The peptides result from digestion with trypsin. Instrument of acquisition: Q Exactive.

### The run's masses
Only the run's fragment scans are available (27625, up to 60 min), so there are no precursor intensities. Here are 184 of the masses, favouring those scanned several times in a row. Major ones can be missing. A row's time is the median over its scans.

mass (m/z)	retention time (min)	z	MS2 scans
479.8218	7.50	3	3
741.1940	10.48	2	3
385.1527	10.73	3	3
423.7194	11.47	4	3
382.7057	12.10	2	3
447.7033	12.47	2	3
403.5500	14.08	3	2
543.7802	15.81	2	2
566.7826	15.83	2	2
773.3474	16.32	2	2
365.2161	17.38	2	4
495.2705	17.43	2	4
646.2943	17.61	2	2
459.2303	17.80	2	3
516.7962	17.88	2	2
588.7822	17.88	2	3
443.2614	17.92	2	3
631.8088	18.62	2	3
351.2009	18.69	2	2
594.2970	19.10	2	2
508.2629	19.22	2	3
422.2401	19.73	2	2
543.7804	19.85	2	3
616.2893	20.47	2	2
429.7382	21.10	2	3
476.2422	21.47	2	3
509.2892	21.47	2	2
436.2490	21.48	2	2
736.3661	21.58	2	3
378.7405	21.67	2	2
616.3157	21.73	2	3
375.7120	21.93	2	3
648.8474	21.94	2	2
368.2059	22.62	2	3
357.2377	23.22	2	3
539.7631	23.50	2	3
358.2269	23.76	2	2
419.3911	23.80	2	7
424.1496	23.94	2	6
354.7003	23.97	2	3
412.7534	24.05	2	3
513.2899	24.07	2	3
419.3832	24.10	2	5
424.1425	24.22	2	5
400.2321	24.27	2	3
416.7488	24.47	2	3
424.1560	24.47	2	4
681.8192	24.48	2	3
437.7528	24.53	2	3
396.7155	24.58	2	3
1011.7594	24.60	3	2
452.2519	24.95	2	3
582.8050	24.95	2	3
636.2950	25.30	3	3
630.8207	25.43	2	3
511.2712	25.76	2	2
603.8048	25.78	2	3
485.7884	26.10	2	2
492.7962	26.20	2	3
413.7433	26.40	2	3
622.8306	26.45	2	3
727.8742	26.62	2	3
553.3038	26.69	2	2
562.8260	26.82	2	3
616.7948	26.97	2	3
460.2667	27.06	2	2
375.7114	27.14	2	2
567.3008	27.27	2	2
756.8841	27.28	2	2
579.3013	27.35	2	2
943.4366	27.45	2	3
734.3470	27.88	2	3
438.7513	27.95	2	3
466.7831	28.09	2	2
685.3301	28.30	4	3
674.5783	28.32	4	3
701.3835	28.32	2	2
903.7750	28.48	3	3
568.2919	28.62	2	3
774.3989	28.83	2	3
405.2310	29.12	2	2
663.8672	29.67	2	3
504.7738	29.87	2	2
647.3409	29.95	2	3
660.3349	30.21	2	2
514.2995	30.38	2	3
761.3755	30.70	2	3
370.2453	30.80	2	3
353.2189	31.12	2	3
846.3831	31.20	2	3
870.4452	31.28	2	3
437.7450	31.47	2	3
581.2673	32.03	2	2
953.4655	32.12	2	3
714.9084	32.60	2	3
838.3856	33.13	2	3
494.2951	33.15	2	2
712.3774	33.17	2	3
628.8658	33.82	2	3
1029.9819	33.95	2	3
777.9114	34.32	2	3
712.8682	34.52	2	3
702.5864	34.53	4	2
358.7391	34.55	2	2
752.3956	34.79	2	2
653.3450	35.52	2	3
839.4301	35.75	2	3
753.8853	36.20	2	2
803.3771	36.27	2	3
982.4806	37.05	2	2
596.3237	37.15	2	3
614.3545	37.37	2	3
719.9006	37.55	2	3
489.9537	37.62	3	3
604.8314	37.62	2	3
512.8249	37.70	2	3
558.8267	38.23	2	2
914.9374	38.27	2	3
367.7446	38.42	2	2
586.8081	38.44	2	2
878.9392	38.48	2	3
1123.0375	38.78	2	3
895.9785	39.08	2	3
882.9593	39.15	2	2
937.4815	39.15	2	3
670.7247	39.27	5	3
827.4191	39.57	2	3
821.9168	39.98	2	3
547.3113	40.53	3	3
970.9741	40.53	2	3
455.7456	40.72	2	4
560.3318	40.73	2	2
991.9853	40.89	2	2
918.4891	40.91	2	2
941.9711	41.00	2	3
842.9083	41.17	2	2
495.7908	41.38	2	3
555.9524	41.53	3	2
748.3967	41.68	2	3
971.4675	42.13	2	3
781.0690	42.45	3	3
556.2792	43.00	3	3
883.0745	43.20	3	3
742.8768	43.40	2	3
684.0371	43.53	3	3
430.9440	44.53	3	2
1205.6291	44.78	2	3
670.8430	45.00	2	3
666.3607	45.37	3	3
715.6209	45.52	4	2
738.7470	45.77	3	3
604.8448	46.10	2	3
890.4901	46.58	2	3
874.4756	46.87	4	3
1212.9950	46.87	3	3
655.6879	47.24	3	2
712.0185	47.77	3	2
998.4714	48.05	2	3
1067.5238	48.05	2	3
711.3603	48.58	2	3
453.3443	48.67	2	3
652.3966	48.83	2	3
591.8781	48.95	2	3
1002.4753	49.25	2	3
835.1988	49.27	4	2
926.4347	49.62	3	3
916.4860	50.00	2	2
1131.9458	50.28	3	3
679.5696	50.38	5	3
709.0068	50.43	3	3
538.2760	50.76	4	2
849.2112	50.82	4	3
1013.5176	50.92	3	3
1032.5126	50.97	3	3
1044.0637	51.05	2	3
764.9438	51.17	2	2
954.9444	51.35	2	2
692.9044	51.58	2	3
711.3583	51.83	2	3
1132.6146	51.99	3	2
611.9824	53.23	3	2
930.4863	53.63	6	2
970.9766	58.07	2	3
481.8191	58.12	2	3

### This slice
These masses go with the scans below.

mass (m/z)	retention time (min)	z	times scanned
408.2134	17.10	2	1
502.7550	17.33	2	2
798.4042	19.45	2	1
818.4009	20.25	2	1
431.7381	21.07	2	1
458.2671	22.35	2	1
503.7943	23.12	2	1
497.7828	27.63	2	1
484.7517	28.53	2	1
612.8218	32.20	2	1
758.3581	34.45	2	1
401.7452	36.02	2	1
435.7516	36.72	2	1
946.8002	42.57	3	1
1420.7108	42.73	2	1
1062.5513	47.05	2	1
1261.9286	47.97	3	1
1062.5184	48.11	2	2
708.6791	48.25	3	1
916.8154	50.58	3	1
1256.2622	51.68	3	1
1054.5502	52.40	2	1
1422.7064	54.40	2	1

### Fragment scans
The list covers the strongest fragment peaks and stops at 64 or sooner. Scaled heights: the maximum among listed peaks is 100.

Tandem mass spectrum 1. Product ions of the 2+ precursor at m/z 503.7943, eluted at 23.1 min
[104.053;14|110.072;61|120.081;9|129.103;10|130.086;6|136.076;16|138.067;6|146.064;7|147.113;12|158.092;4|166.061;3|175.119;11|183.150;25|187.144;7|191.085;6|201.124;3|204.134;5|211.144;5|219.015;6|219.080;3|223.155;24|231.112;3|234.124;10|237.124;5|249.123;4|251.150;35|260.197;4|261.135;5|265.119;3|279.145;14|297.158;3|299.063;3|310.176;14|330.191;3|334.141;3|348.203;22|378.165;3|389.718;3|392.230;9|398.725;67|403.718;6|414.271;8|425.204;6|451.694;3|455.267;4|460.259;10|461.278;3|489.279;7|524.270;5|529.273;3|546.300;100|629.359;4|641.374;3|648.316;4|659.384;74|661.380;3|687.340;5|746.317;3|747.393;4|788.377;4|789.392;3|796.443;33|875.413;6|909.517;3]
Peaks accounted for: y1 = 175.119, y5 = 489.279, y6 = 546.300, y7 = 659.384, y8 = 796.443, y8++ = 398.725, y9++ = 455.267, b2 = 211.144, b3 = 348.203, y1-NH3 = 158.092, y6-NH3 = 529.273, y7-H2O = 641.374, y8-H2O++ = 389.718, a2 = 183.150, int. SL = 201.124, int. IH-CO = 223.155, int. IH = 251.150, H immonium = 110.072
Peptide: PIHLGGSLGR
Estimated confidence: near certain

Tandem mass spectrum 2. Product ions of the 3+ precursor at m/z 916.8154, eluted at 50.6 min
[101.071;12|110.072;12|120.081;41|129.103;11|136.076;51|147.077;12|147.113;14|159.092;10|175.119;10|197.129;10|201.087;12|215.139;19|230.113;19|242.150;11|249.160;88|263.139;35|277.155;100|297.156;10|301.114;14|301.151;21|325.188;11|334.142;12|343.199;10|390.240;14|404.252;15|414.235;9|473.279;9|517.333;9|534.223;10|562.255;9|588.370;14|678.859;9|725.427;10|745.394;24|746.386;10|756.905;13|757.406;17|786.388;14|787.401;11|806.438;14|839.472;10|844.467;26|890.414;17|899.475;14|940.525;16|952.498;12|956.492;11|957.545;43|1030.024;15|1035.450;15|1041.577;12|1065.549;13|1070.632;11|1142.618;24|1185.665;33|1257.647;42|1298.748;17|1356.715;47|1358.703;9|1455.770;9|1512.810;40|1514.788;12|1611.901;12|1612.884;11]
Peaks accounted for: y1 = 147.113, y4 = 404.252, y5 = 517.333, y6 = 588.370, y7 = 725.427, y8 = 839.472, y9 = 940.525, y10 = 1041.577, y11 = 1142.618, y12 = 1257.647, y13 = 1356.715, y13++ = 678.859, y14 = 1455.770, y15 = 1512.810, y15++ = 756.905, y16 = 1611.901, y16++ = 806.438, y18++ = 899.475, y19++ = 956.492, y20++ = 1030.024, y21++ = 1065.549, b2 = 277.155, b3 = 390.240, y1-H2O = 129.103, b4-H2O = 473.279, a2 = 249.160, int. LT-H2O = 197.129, int. LT = 215.139, int. TQ = 230.113, int. ALG = 242.150, int. NGE = 301.114, int. TQA = 301.151, int. LTQ-H2O = 325.188, int. LTQ = 343.199, int. LTQA = 414.235, Q immonium = 101.071, H immonium = 110.072, F immonium = 120.081, Y immonium = 136.076, y15++ isotope = 757.406
Peptide: LYLTQAFNGEVGVVDTTTNHALGSIK
Estimated confidence: near certain
Further peaks fit a co-eluting peptide: AEFGEIDILVNNAGITR, 2+, precursor 916.48. Ions: y1 = 175.119, b2 = 201.087, b5 = 534.223, y7 = 745.394, y8 = 844.467, y9 = 957.545, y10 = 1070.632, y11 = 1185.665, y12 = 1298.748

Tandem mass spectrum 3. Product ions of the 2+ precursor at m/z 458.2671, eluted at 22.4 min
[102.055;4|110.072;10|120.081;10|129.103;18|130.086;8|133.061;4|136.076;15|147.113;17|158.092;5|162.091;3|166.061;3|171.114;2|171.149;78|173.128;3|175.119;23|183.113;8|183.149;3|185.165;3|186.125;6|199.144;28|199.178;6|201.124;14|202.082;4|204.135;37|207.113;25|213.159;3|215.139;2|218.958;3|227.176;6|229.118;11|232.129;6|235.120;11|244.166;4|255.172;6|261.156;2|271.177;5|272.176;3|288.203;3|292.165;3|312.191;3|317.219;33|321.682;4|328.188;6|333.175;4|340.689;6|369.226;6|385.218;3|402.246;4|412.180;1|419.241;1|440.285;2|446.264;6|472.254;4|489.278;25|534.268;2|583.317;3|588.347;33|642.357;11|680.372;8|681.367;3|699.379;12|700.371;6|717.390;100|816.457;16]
Peaks accounted for: y1 = 175.119, y2 = 288.203, y3 = 402.246, y4 = 489.278, y5 = 588.347, y6 = 717.390, y7 = 816.457, b2 = 199.144, b3 = 328.188, y1-NH3 = 158.092, y2-NH3 = 271.177, y3-NH3 = 385.218, y4-NH3 = 472.254, y6-H2O = 699.379, a2 = 171.149, int. VE-CO = 201.124, int. SN = 202.082, int. VE = 229.118, E immonium = 102.055
Peptide: VVEVSNLR
Estimated confidence: near certain

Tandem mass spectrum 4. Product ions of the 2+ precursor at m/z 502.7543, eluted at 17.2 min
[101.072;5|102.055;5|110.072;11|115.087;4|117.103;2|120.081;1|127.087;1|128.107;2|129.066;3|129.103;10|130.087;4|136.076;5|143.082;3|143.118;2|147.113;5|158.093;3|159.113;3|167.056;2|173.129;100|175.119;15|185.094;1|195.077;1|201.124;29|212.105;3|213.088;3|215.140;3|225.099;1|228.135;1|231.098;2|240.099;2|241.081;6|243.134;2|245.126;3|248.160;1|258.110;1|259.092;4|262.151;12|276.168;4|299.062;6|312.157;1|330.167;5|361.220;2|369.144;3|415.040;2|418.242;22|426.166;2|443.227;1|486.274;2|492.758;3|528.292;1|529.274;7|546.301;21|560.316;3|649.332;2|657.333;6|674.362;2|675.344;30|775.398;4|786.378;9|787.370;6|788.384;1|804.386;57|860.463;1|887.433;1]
Peaks accounted for: y1 = 175.119, y2 = 262.151, y3 = 361.220, y4 = 418.242, y5 = 546.301, y6 = 675.344, y7 = 804.386, b2 = 201.124, b3 = 330.167, y1-NH3 = 158.093, y2-NH3 = 245.126, y5-H2O = 528.292, y5-NH3 = 529.274, y6-H2O = 657.333, y7-H2O = 786.378, b3-H2O = 312.157, a2 = 173.129, int. LE-CO = 215.140, int. EE-CO = 231.098, int. EQ-H2O = 240.099, int. EE-H2O = 241.081, int. LE = 243.134, int. EQ = 258.110, int. EE = 259.092, Q immonium = 101.072, E immonium = 102.055
Peptide: SLEEQGVSR
Estimated confidence: near certain

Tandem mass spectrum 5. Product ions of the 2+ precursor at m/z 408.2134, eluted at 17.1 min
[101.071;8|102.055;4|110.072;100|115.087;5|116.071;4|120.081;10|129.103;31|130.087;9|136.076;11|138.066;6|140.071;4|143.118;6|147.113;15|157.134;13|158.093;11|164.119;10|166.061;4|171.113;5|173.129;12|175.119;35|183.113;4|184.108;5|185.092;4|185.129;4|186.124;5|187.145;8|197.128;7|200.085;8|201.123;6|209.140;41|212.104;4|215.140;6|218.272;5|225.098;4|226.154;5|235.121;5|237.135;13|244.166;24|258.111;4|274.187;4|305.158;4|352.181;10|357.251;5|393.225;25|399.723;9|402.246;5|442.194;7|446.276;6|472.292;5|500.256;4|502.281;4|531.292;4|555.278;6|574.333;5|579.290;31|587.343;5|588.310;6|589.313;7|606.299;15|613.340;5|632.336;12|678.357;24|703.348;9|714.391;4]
Peaks accounted for: y1 = 175.119, y3 = 393.225, y5 = 579.290, y6 = 678.357, b2 = 237.135, b4++ = 212.104, y1-NH3 = 158.093, y2-NH3 = 305.158, a2 = 209.140, int. VA-CO = 143.118, int. VA = 171.113, int. ADA = 258.111, H immonium = 110.072, F immonium = 120.081
Peptide: HVADAFR
Estimated confidence: very likely

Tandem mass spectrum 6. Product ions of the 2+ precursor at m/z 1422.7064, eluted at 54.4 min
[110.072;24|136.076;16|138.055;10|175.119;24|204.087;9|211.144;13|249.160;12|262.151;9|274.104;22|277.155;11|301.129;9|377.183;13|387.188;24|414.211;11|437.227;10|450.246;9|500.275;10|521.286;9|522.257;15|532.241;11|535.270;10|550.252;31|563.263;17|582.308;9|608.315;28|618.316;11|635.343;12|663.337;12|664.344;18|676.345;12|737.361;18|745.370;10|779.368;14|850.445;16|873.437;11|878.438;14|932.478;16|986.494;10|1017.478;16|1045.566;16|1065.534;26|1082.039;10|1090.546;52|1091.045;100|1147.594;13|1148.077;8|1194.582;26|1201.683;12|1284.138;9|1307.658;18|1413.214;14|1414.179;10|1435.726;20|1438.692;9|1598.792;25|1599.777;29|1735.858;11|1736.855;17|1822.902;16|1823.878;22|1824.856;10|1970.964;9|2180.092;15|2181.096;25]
Peaks accounted for: y1 = 175.119, y3 = 450.246, y4 = 521.286, y5 = 608.315, y6 = 737.361, y7 = 850.445, y9 = 1065.534, y10 = 1194.582, y11 = 1307.658, y12 = 1435.726, y13 = 1598.792, y14 = 1735.858, y15 = 1822.902, y18 = 2180.092, y18++ = 1090.546, b2 = 277.155, b5 = 550.252, b6 = 663.337, y18-NH3++ = 1082.039, b5-H2O = 532.241, a2 = 249.160, a5 = 522.257, a6 = 635.343, precursor-NH3++ = 1413.214, int. IP = 211.144, int. SGE = 274.104, int. HY = 301.129, int. SGEI = 387.188, int. PLFSH = 582.308, int. PLFSHY = 745.370, H immonium = 110.072, Y immonium = 136.076, b6 isotope = 664.344, y18++ isotope = 1091.045, y14 isotope = 1736.855, y18 isotope = 2181.096
Peptide: LYSGEIPLFSHYQIESQIESAFQR selected as M+2
Estimated confidence: near certain

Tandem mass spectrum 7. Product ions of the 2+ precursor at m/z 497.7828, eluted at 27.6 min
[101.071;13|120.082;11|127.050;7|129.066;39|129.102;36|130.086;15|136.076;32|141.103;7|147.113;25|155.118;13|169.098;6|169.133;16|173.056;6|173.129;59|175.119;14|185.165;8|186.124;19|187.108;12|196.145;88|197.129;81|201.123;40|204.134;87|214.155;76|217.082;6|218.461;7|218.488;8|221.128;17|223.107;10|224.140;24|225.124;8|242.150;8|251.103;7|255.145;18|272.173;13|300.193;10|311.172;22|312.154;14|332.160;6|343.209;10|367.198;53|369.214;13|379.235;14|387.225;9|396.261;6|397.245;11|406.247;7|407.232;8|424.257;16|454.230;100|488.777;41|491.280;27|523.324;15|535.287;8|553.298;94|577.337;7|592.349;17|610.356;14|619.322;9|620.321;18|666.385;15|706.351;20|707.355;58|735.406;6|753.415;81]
Peaks accounted for: y1 = 147.113, y2 = 204.134, y3 = 367.198, y4 = 454.230, y5 = 553.298, y6 = 666.385, y7 = 753.415, b2 = 242.150, y1-H2O = 129.102, y1-NH3 = 130.086, y2-H2O = 186.124, y2-NH3 = 187.108, y5-H2O = 535.287, y7-H2O = 735.406, b2-H2O = 224.140, b2-NH3 = 225.124, b3-H2O = 311.172, b3-NH3 = 312.154, b4-H2O = 424.257, b5-H2O = 523.324, b6-H2O = 610.356, a1 = 101.071, a2 = 214.155, precursor-H2O++ = 488.777, int. IS-CO = 173.129, int. IS = 201.123, int. SY-CO = 223.107, int. SY = 251.103, int. SIV = 300.193, int. SIVS = 387.225, Y immonium = 136.076
Peptide: QISIVSYGK
Estimated confidence: near certain

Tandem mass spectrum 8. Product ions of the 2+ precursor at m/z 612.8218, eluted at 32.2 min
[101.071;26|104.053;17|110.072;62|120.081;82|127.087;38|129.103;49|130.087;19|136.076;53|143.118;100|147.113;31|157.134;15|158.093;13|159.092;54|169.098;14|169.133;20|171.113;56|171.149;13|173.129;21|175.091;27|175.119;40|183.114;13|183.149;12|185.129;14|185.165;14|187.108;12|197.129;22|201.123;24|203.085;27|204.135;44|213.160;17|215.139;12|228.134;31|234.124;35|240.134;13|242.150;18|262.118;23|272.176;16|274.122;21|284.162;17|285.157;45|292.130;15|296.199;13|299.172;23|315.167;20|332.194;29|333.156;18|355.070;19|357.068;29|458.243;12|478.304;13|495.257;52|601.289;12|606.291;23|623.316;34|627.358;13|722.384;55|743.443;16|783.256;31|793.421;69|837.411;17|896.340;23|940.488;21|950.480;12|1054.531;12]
Peaks accounted for: y1 = 147.113, y2 = 204.135, y3 = 332.194, y4 = 495.257, y5 = 623.316, y6 = 722.384, y7 = 793.421, y8 = 940.488, y9 = 1054.531, b2 = 171.113, b3 = 285.157, y1-H2O = 129.103, y1-NH3 = 130.087, y2-NH3 = 187.108, y3-NH3 = 315.167, y5-NH3 = 606.291, a2 = 143.118, int. LN = 228.134, int. NF-CO = 234.124, int. NF = 262.118, int. QY = 292.130, int. AVQ = 299.172, int. NFA = 333.156, Q immonium = 101.071, F immonium = 120.081, Y immonium = 136.076
Peptide: GLNFAVQYQGK
Estimated confidence: near certain

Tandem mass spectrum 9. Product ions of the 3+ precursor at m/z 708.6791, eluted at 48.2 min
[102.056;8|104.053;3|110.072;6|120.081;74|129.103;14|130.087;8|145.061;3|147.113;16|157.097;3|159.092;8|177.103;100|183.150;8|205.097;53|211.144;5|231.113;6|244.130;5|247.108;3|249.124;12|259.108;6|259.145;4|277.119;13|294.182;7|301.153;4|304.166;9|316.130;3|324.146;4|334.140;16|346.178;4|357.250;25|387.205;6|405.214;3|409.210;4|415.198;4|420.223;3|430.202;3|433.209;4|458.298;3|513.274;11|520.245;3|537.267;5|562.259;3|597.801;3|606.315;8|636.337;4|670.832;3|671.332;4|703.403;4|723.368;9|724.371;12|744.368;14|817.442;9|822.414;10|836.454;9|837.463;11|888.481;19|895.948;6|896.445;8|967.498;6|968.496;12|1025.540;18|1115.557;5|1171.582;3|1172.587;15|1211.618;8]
Peaks accounted for: y1 = 147.113, y3 = 357.250, y4 = 458.298, y7 = 703.403, y8 = 817.442, y9 = 888.481, y10 = 1025.540, y10++ = 513.274, y11 = 1211.618, y11++ = 606.315, y12++ = 670.832, y13++ = 744.368, y15++ = 822.414, y16++ = 895.948, b2 = 205.097, b3 = 334.140, y1-H2O = 129.103, y1-NH3 = 130.087, y11-NH3++ = 597.801, b3-H2O = 316.130, a2 = 177.103, int. GV = 157.097, int. PI-CO = 183.150, int. PI = 211.144, int. FE-CO = 249.124, int. FE-H2O = 259.108, int. FE = 277.119, int. FGV = 304.166, int. WH = 324.146, int. EFGV = 433.209, E immonium = 102.056, H immonium = 110.072, F immonium = 120.081, W immonium = 159.092, y12++ isotope = 671.332, y16++ isotope = 896.445
Peptide: GFEFGVFEWHANGTSTPIK
Estimated confidence: near certain
Further peaks fit a co-eluting peptide: SGVGFMLSVQDFK, 2+, precursor 707.86. Ions: b2 = 145.061, b3 = 244.130, y2 = 294.182, b4 = 301.153, y3 = 409.210, y4 = 537.267, y5 = 636.337, y6 = 723.368, y7 = 836.454, y8 = 967.498, y10 = 1171.582

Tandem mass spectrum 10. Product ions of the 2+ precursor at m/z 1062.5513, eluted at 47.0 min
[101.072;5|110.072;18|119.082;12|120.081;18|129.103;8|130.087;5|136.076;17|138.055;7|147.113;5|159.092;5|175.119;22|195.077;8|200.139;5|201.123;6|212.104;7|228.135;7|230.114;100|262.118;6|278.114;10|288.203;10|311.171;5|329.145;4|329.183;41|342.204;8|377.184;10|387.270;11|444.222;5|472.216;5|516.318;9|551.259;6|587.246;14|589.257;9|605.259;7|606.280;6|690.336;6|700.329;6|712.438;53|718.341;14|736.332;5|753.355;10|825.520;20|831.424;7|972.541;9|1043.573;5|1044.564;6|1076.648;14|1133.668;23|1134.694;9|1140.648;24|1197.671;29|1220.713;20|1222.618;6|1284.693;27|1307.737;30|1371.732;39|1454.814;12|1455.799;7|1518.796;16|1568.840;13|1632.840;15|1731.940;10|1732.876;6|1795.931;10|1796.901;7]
Peaks accounted for: y1 = 175.119, y2 = 288.203, y3 = 387.270, y4 = 516.318, y6 = 712.438, y7 = 825.520, y8 = 972.541, y10 = 1140.648, y11 = 1197.671, y12 = 1284.693, y13 = 1371.732, y14 = 1518.796, y15 = 1632.840, y16 = 1795.931, b2 = 230.114, b3 = 329.183, b5 = 606.280, b6 = 753.355, y10-CH4SO = 1076.648, y11-CH4SO = 1133.668, y13-CH4SO = 1307.737, y15-CH4SO = 1568.840, b2-H2O = 212.104, b3-H2O = 311.171, b5-NH3 = 589.257, b6-NH3 = 736.332, int. QV-CO = 200.139, int. QV = 228.135, int. NF = 262.118, int. YN = 278.114, int. SSGP = 329.145, int. EVL = 342.204, int. VYN = 377.184, Q immonium = 101.072, F immonium = 120.081, Y immonium = 136.076
Peptide: TQVYNFSSGPAM(+15.99)LPVEVLR
Estimated confidence: very likely

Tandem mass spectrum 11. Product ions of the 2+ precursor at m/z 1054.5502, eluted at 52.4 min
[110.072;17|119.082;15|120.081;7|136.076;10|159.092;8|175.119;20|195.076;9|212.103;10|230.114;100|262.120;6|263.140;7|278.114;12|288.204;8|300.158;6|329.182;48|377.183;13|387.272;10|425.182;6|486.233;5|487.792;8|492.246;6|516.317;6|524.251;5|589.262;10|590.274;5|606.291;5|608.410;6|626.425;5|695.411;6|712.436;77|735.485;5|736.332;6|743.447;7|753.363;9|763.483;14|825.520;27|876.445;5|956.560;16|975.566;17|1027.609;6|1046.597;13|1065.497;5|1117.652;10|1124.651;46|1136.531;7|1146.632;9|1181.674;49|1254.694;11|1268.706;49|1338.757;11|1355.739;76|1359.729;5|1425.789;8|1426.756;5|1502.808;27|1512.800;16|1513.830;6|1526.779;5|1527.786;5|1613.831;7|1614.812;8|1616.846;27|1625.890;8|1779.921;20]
Relative to scan 10, the neutral mass is about 16.00 Da lighter. Recurring here: that scan's b5, b6, y1, y2, y3, y4, y6 and y7. Moved by the same mass: that scan's y8 to 956.560, y10 to 1124.651, y11 to 1181.674, y12 to 1268.706, y13 to 1355.739.
Peaks accounted for: y1 = 175.119, y2 = 288.204, y3 = 387.272, y4 = 516.317, y6 = 712.436, y7 = 825.520, y8 = 956.560, y10 = 1124.651, y11 = 1181.674, y12 = 1268.706, y13 = 1355.739, y14 = 1502.808, y15 = 1616.846, y16 = 1779.921, b2 = 230.114, b3 = 329.182, b4 = 492.246, b5 = 606.291, b6 = 753.363, y6-NH3 = 695.411, b2-H2O = 212.103, b5-NH3 = 589.262, b6-NH3 = 736.332, int. NF = 262.120, int. VY = 263.140, int. YN = 278.114, int. VYN = 377.183, int. YNF = 425.182, int. VYNF = 524.251, F immonium = 120.081, Y immonium = 136.076
Peptide: TQVYNFSSGPAMLPVEVLR
Estimated confidence: near certain

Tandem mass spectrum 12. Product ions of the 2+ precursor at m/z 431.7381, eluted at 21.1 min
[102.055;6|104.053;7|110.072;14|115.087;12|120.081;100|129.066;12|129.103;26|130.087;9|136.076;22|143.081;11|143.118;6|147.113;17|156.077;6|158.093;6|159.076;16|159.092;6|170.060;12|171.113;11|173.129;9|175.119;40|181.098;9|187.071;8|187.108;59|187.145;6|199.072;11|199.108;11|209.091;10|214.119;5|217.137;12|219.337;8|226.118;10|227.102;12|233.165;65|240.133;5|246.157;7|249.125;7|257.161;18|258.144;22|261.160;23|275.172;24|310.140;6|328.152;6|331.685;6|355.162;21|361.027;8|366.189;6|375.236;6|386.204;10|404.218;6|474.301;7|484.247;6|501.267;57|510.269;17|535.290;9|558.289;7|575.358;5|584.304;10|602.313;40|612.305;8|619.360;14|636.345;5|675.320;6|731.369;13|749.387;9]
Peaks accounted for: y1 = 147.113, y2 = 275.172, y3 = 404.218, y4 = 501.267, y5 = 602.313, y6 = 749.387, b2 = 261.160, y1-H2O = 129.103, y1-NH3 = 130.087, y2-H2O = 257.161, y2-NH3 = 258.144, y3-H2O = 386.204, y5-H2O = 584.304, y6-H2O = 731.369, y6-H2O++ = 366.189, a2 = 233.165, int. TP-CO = 171.113, int. TP-H2O = 181.098, int. TP = 199.108, int. PE-H2O = 209.091, int. PE = 227.102, int. FT = 249.125, int. TPE-H2O = 310.140, int. TPE = 328.152, int. PEQ = 355.162, E immonium = 102.055, F immonium = 120.081
Peptide: LFTPEQK
Estimated confidence: near certain

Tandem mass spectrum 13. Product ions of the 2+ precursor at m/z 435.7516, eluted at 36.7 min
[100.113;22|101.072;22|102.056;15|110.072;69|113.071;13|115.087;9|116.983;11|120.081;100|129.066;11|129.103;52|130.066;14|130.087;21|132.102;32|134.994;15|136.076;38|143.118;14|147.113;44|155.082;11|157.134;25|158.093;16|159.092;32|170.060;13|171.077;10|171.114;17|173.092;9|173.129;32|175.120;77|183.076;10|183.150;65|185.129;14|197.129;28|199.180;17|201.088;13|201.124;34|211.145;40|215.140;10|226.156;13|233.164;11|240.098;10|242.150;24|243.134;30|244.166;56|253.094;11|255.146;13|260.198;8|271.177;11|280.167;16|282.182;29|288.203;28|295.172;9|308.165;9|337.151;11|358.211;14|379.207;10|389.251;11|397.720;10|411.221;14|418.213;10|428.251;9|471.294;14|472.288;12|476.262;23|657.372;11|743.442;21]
Peaks accounted for: none
Peptide: no confident match

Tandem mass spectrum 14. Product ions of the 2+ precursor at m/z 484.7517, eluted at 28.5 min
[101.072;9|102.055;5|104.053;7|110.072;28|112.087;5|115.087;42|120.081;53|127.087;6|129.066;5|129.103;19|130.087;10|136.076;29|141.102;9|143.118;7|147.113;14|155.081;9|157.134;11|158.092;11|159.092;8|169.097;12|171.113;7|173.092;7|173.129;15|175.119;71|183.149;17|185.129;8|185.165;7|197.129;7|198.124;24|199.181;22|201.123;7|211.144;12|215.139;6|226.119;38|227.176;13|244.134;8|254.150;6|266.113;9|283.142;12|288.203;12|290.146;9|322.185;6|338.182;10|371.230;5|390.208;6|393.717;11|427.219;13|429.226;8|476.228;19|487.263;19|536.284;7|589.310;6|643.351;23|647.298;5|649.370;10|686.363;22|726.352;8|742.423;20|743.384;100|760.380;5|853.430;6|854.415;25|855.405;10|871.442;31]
Peaks accounted for: y1 = 175.119, y2 = 290.146, y3 = 476.228, y4 = 589.310, y5 = 686.363, y6 = 743.384, y7 = 871.442, b2 = 226.119, b3 = 283.142, y1-NH3 = 158.092, y6-NH3 = 726.352, y7-H2O = 853.430, y7-NH3 = 854.415, y7-H2O++ = 427.219, b3-NH3 = 266.113, a2 = 198.124, int. GP-CO = 127.087, int. GP = 155.081, int. PL-CO = 183.149, int. PL = 211.144, Q immonium = 101.072, R-NH3 immonium = 112.087, W immonium = 159.092
Peptide: PQGPLWDR
Estimated confidence: near certain

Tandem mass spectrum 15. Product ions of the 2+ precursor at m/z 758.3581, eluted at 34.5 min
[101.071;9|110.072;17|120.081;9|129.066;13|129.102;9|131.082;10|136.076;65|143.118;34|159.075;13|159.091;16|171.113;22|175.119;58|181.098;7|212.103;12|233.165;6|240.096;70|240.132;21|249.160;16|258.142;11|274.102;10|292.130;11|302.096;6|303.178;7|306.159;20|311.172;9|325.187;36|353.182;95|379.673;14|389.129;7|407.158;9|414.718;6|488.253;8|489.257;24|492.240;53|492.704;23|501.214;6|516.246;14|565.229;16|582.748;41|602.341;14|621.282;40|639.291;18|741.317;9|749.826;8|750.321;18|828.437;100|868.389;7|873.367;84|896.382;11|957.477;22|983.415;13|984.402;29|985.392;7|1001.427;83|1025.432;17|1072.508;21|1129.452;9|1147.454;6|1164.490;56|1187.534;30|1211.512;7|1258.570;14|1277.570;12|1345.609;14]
Peaks accounted for: y1 = 175.119, y2 = 303.178, y3 = 489.257, y4 = 602.341, y6 = 828.437, y6++ = 414.718, y7 = 957.477, y8 = 1072.508, y9 = 1187.534, y10 = 1258.570, y11 = 1345.609, b2 = 171.113, b3 = 258.142, b3-H2O = 240.132, b4-H2O = 311.172, a2 = 143.118, int. SAD = 274.102, int. ADD = 302.096, int. SADD = 389.129, Q immonium = 101.071, W immonium = 159.091
Peptide: GLSADDEPEIWQR
Estimated confidence: near certain

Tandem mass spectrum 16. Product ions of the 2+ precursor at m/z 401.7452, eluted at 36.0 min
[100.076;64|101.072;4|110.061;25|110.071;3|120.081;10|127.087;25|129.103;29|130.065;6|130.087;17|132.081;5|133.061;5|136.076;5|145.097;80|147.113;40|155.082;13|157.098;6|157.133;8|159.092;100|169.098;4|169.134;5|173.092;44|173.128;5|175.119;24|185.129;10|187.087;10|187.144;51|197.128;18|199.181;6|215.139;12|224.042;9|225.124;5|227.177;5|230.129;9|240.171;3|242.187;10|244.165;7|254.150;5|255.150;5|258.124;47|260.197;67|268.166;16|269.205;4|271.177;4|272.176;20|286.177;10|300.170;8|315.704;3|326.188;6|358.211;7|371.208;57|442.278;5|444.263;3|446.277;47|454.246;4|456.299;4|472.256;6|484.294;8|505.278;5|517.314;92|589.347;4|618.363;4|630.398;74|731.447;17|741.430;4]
Peaks accounted for: y1 = 147.113, y2 = 260.197, y3 = 446.277, y4 = 517.314, y5 = 630.398, y5++ = 315.704, y6 = 731.447, b2 = 173.092, b3 = 286.177, y1-H2O = 129.103, y1-NH3 = 130.087, y2-H2O = 242.187, b2-H2O = 155.082, b3-H2O = 268.166, a2 = 145.097, int. LA-CO = 157.133, int. LA = 185.129, int. TL-CO = 187.144, int. TL-H2O = 197.128, int. TL = 215.139, int. AW-CO = 230.129, int. AW = 258.124, int. WL-CO = 272.176, int. WL = 300.170, int. LAW = 371.208, int. TLAW = 472.256, int. LAWL = 484.294, W immonium = 159.092
Peptide: ATLAWLK
Estimated confidence: near certain

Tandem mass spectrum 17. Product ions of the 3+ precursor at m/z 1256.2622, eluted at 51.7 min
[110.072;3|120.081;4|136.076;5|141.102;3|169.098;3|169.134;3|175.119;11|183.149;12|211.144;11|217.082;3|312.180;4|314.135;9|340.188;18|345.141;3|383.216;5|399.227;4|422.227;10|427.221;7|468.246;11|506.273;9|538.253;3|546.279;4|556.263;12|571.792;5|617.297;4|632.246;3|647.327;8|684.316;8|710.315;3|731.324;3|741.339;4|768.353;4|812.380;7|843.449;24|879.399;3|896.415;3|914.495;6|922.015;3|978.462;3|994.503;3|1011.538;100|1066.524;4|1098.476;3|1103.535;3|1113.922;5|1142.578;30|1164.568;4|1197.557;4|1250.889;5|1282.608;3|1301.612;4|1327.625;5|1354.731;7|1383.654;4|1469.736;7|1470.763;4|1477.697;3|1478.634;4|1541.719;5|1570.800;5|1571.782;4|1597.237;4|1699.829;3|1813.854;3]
Peaks accounted for: y1 = 175.119, y2 = 312.180, y3 = 383.216, y4 = 546.279, y5 = 647.327, y7 = 843.449, y7++ = 422.227, y8 = 914.495, y9 = 1011.538, y9++ = 506.273, y10 = 1142.578, y10++ = 571.792, y12 = 1354.731, y14 = 1570.800, y20++ = 1103.535, y27++ = 1477.697, y29++ = 1541.719, b2 = 217.082, b3 = 314.135, b4 = 427.221, b5 = 556.263, b6 = 684.316, b7 = 741.339, b8 = 812.380, y9-NH3 = 994.503, y30-NH3++ = 1597.237, b5-H2O = 538.253, a4 = 399.227, int. PA-CO = 141.102, int. PA = 169.098, int. PL-CO = 183.149, int. PL = 211.144, int. PLE = 340.188, int. TNE = 345.141, int. PLEQ = 468.246, H immonium = 110.072, F immonium = 120.081, Y immonium = 136.076
Peptide: TDPLEQGAGDQGLMFGYATNETDVLMPAPVTYAHR selected as M+1
Estimated confidence: near certain

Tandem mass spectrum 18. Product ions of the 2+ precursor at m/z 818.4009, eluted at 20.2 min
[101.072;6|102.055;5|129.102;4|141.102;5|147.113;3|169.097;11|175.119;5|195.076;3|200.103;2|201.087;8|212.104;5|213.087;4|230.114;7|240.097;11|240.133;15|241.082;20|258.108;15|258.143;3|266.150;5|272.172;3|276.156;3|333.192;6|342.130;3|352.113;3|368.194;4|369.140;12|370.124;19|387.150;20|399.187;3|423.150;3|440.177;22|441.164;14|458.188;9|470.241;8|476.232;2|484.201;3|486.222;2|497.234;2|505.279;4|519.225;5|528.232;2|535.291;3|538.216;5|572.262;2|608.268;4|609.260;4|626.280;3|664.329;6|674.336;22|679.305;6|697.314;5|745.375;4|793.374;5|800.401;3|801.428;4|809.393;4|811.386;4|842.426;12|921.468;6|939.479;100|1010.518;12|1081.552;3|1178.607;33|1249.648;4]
Peaks accounted for: y1 = 147.113, y2 = 276.156, y4 = 476.232, y6 = 674.336, y7 = 745.375, y8 = 842.426, y9 = 939.479, y9++ = 470.241, y10 = 1010.518, y11 = 1081.552, y12 = 1178.607, y13 = 1249.648, b2 = 258.108, b3 = 387.150, b4 = 458.188, b6 = 626.280, b7 = 697.314, y1-H2O = 129.102, y2-H2O = 258.143, y9-H2O = 921.468, b2-H2O = 240.097, b2-NH3 = 241.082, b3-H2O = 369.140, b3-NH3 = 370.124, b4-H2O = 440.177, b4-NH3 = 441.164, b5-NH3 = 538.216, b6-H2O = 608.268, b6-NH3 = 609.260, b7-H2O = 679.305, a1 = 101.072, a2 = 230.114, precursor-H2O++ = 809.393, int. AP-CO = 141.102, int. AP = 169.097, int. EA = 201.087, int. APA = 240.133, int. APP = 266.150, int. PTAE = 399.187, int. PAAPPA = 505.279, int. PTAEE = 528.232, int. PPAPTA = 535.291, E immonium = 102.055
Peptide: QEEAPAAPPAPTAEEK
Estimated confidence: near certain

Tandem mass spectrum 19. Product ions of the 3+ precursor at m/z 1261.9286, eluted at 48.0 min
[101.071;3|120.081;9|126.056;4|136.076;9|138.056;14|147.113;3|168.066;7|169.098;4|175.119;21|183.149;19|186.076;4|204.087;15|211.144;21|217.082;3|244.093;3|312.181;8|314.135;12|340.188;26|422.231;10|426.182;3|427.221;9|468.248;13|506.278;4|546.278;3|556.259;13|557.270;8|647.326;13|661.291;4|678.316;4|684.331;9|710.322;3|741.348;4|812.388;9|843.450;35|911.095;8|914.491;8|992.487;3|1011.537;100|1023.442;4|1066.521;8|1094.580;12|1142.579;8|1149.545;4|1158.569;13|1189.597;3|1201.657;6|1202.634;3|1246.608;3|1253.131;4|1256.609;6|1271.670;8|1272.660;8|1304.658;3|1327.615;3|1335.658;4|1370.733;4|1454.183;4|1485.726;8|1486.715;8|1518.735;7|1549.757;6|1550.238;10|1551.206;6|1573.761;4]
Peaks accounted for: y1 = 175.119, y2 = 312.181, y4 = 546.278, y5 = 647.326, y7 = 843.450, y7++ = 422.231, y8 = 914.491, y9 = 1011.537, y9++ = 506.278, y10 = 1158.569, y11 = 1271.670, y12 = 1370.733, y13 = 1485.726, y24++ = 1335.658, y29++ = 1549.757, b2 = 217.082, b3 = 314.135, b4 = 427.221, b5 = 556.259, b6 = 684.331, b7 = 741.348, b8 = 812.388, y10-CH4SO = 1094.580, y18-H2O++ = 992.487, int. PA = 169.098, int. PL-CO = 183.149, int. PL = 211.144, int. DQ = 244.093, int. PLE = 340.188, int. PLEQ = 468.248, Q immonium = 101.071, F immonium = 120.081, Y immonium = 136.076
Peptide: TDPLEQGAGDQGLMFGYATNETDVLM(+15.99)PAPVTYAHR selected as M+2
Estimated confidence: very likely

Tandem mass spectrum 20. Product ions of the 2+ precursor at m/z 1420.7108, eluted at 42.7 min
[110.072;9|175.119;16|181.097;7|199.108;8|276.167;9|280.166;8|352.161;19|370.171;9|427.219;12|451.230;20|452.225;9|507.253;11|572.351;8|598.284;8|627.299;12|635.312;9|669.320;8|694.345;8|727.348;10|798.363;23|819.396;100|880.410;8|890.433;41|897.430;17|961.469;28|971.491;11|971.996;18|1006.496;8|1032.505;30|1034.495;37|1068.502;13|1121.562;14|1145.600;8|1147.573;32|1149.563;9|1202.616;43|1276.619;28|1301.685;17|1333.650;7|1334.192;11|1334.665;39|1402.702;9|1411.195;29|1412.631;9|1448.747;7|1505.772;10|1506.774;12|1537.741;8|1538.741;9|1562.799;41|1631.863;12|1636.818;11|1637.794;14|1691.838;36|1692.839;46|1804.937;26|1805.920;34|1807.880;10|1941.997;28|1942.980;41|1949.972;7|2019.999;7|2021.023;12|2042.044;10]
Peaks accounted for: y1 = 175.119, y5 = 507.253, y7 = 635.312, y9 = 819.396, y10 = 890.433, y11 = 961.469, y12 = 1032.505, y13 = 1145.600, y14 = 1202.616, y15 = 1301.685, y16 = 1448.747, y17 = 1505.772, y18 = 1562.799, y19 = 1691.838, y20 = 1804.937, y21 = 1941.997, y21++ = 971.491, y28++ = 1334.192, b4 = 370.171, b6 = 598.284, b7 = 669.320, b8 = 798.363, b9 = 897.430, b10 = 1034.495, b11 = 1147.573, b12 = 1276.619, b13 = 1333.650, b15 = 1537.741, b16 = 1636.818, b21 = 2019.999, b4-H2O = 352.161, b5-H2O = 451.230, b9-NH3 = 880.410, a10 = 1006.496, precursor-NH3++ = 1411.195, int. PT-H2O = 181.097, int. PT = 199.108, int. PTVE = 427.219, int. PTVEAE = 627.299, H immonium = 110.072, y21++ isotope = 971.996, b13 isotope = 1334.665, y17 isotope = 1506.774, b15 isotope = 1538.741, y19 isotope = 1692.839
Peptide: GNPTVEAEVHLEGGFVGLAAAPSGASTGSR selected as M+2
Estimated confidence: near certain

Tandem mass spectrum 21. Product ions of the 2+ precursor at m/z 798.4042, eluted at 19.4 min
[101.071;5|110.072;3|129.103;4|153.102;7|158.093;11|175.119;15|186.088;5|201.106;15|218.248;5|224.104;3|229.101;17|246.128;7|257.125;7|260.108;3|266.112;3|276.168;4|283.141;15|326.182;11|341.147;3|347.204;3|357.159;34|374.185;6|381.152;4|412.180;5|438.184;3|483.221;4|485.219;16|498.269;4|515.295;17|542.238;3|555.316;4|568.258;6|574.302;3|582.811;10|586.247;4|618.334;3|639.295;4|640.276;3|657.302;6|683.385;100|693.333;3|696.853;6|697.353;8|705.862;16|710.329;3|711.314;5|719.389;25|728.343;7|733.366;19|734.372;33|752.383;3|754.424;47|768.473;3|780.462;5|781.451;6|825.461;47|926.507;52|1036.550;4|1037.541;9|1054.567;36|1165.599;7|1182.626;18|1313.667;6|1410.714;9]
Peaks accounted for: y1 = 175.119, y2 = 276.168, y3 = 347.204, y5 = 515.295, y7 = 683.385, y8 = 754.424, y9 = 825.461, y10 = 926.507, y11 = 1054.567, y12 = 1182.626, y13 = 1313.667, y14 = 1410.714, y14++ = 705.862, b2 = 186.088, b3 = 283.141, b5 = 542.238, y5-NH3 = 498.269, y11-H2O = 1036.550, y11-NH3 = 1037.541, y12-NH3 = 1165.599, y12-H2O++ = 582.811, y14-H2O++ = 696.853, y14-NH3++ = 697.353, b3-NH3 = 266.112, a2 = 158.093, int. PM-CO = 201.106, int. PM = 229.101, int. QQ = 257.125, int. MQ = 260.108, int. PMQ = 357.159, int. PMQQ = 485.219, int. PMQQTA = 657.302, Q immonium = 101.071
Peptide: NAPMQQTAAPAPAATR
Estimated confidence: near certain

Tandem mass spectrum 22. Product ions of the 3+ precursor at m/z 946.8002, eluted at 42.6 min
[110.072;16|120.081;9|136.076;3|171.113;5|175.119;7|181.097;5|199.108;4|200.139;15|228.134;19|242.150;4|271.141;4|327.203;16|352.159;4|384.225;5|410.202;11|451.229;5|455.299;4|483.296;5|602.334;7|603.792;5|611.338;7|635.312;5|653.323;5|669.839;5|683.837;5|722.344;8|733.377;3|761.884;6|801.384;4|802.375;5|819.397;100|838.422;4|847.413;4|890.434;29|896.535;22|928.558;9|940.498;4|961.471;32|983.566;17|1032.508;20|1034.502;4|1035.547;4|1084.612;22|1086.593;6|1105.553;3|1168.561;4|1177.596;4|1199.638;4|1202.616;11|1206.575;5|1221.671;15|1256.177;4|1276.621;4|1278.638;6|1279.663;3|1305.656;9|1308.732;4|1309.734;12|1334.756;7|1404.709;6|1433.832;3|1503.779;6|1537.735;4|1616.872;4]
Peaks accounted for: y1 = 175.119, y7 = 635.312, y8 = 722.344, y9 = 819.397, y9++ = 410.202, y10 = 890.434, y11 = 961.471, y12 = 1032.508, y14 = 1202.616, b12 = 1276.621, b15 = 1537.735, b17++ = 847.413, y9-H2O = 801.384, y9-NH3 = 802.375, b4-H2O = 352.159, b5-H2O = 451.229, int. GL = 171.113, int. PT-H2O = 181.097, int. PT = 199.108, int. GLA = 242.150, int. LAAA = 327.203, H immonium = 110.072, F immonium = 120.081
Peptide: GNPTVEAEVHLEGGFVGLAAAPSGASTGSR
Estimated confidence: very likely

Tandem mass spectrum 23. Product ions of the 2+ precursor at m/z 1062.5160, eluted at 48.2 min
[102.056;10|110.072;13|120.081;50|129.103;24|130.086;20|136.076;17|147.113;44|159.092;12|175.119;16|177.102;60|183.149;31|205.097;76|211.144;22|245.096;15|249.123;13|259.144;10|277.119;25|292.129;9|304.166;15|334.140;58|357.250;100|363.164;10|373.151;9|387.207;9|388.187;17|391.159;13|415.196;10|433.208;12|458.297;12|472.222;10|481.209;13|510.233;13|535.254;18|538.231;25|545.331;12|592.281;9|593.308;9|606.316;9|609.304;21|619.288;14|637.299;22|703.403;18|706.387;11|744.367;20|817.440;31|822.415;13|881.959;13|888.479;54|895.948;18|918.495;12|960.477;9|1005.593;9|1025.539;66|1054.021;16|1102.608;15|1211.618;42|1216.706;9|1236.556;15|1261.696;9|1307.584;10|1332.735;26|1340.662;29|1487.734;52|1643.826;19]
The same neutral mass as scan 9, at another charge and at about the same time. The peaks in common include scan 9's y8, y9, y10, y11, y11++, y13++, y15++ and y16++.
Peaks accounted for: y1 = 147.113, y3 = 357.250, y4 = 458.297, y5 = 545.331, y7 = 703.403, y8 = 817.440, y9 = 888.479, y10 = 1025.539, y11 = 1211.618, y11++ = 606.316, y12 = 1340.662, y13 = 1487.734, y13++ = 744.367, y15 = 1643.826, y15++ = 822.415, y16++ = 895.948, y17++ = 960.477, b2 = 205.097, b3 = 334.140, b4 = 481.209, b5 = 538.231, b6 = 637.299, b10 = 1236.556, b11 = 1307.584, y1-H2O = 129.103, y1-NH3 = 130.086, b6-H2O = 619.288, a2 = 177.102, a5 = 510.233, a6 = 609.304, int. PI-CO = 183.149, int. PI = 211.144, int. FE-CO = 249.123, int. FE = 277.119, int. FGV = 304.166, int. EFGV = 433.208, E immonium = 102.056, H immonium = 110.072, F immonium = 120.081, W immonium = 159.092
Peptide: GFEFGVFEWHANGTSTPIK
Estimated confidence: near certain
Further peaks fit a co-eluting peptide: QYAPM(+15.99)SVAQQSLVLFAAER, 2+, precursor 1063.04. Ions: y1 = 175.119, b2 = 292.129, b3 = 363.164, y5 = 593.308, y6 = 706.387, y11 = 1261.696, y12 = 1332.735

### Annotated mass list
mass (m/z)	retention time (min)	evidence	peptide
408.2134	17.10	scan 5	HVADAFR
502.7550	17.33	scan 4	SLEEQGVSR
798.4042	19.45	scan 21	NAPMQQTAAPAPAATR
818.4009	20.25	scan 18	QEEAPAAPPAPTAEEK
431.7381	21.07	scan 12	LFTPEQK
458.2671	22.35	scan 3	VVEVSNLR
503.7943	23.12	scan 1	PIHLGGSLGR
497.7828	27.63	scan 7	QISIVSYGK
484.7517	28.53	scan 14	PQGPLWDR
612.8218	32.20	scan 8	GLNFAVQYQGK
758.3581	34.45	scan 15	GLSADDEPEIWQR
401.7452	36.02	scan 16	ATLAWLK
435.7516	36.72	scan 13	unassigned
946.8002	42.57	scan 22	GNPTVEAEVHLEGGFVGLAAAPSGASTGSR
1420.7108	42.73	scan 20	GNPTVEAEVHLEGGFVGLAAAPSGASTGSR selected as M+2
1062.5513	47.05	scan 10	TQVYNFSSGPAM(+15.99)LPVEVLR
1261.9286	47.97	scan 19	TDPLEQGAGDQGLMFGYATNETDVLM(+15.99)PAPVTYAHR selected as M+2
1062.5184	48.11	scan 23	GFEFGVFEWHANGTSTPIK
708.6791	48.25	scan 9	GFEFGVFEWHANGTSTPIK
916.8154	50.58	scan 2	LYLTQAFNGEVGVVDTTTNHALGSIK
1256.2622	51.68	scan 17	TDPLEQGAGDQGLMFGYATNETDVLMPAPVTYAHR selected as M+1
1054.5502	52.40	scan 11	TQVYNFSSGPAMLPVEVLR
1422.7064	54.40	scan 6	LYSGEIPLFSHYQIESQIESAFQR selected as M+2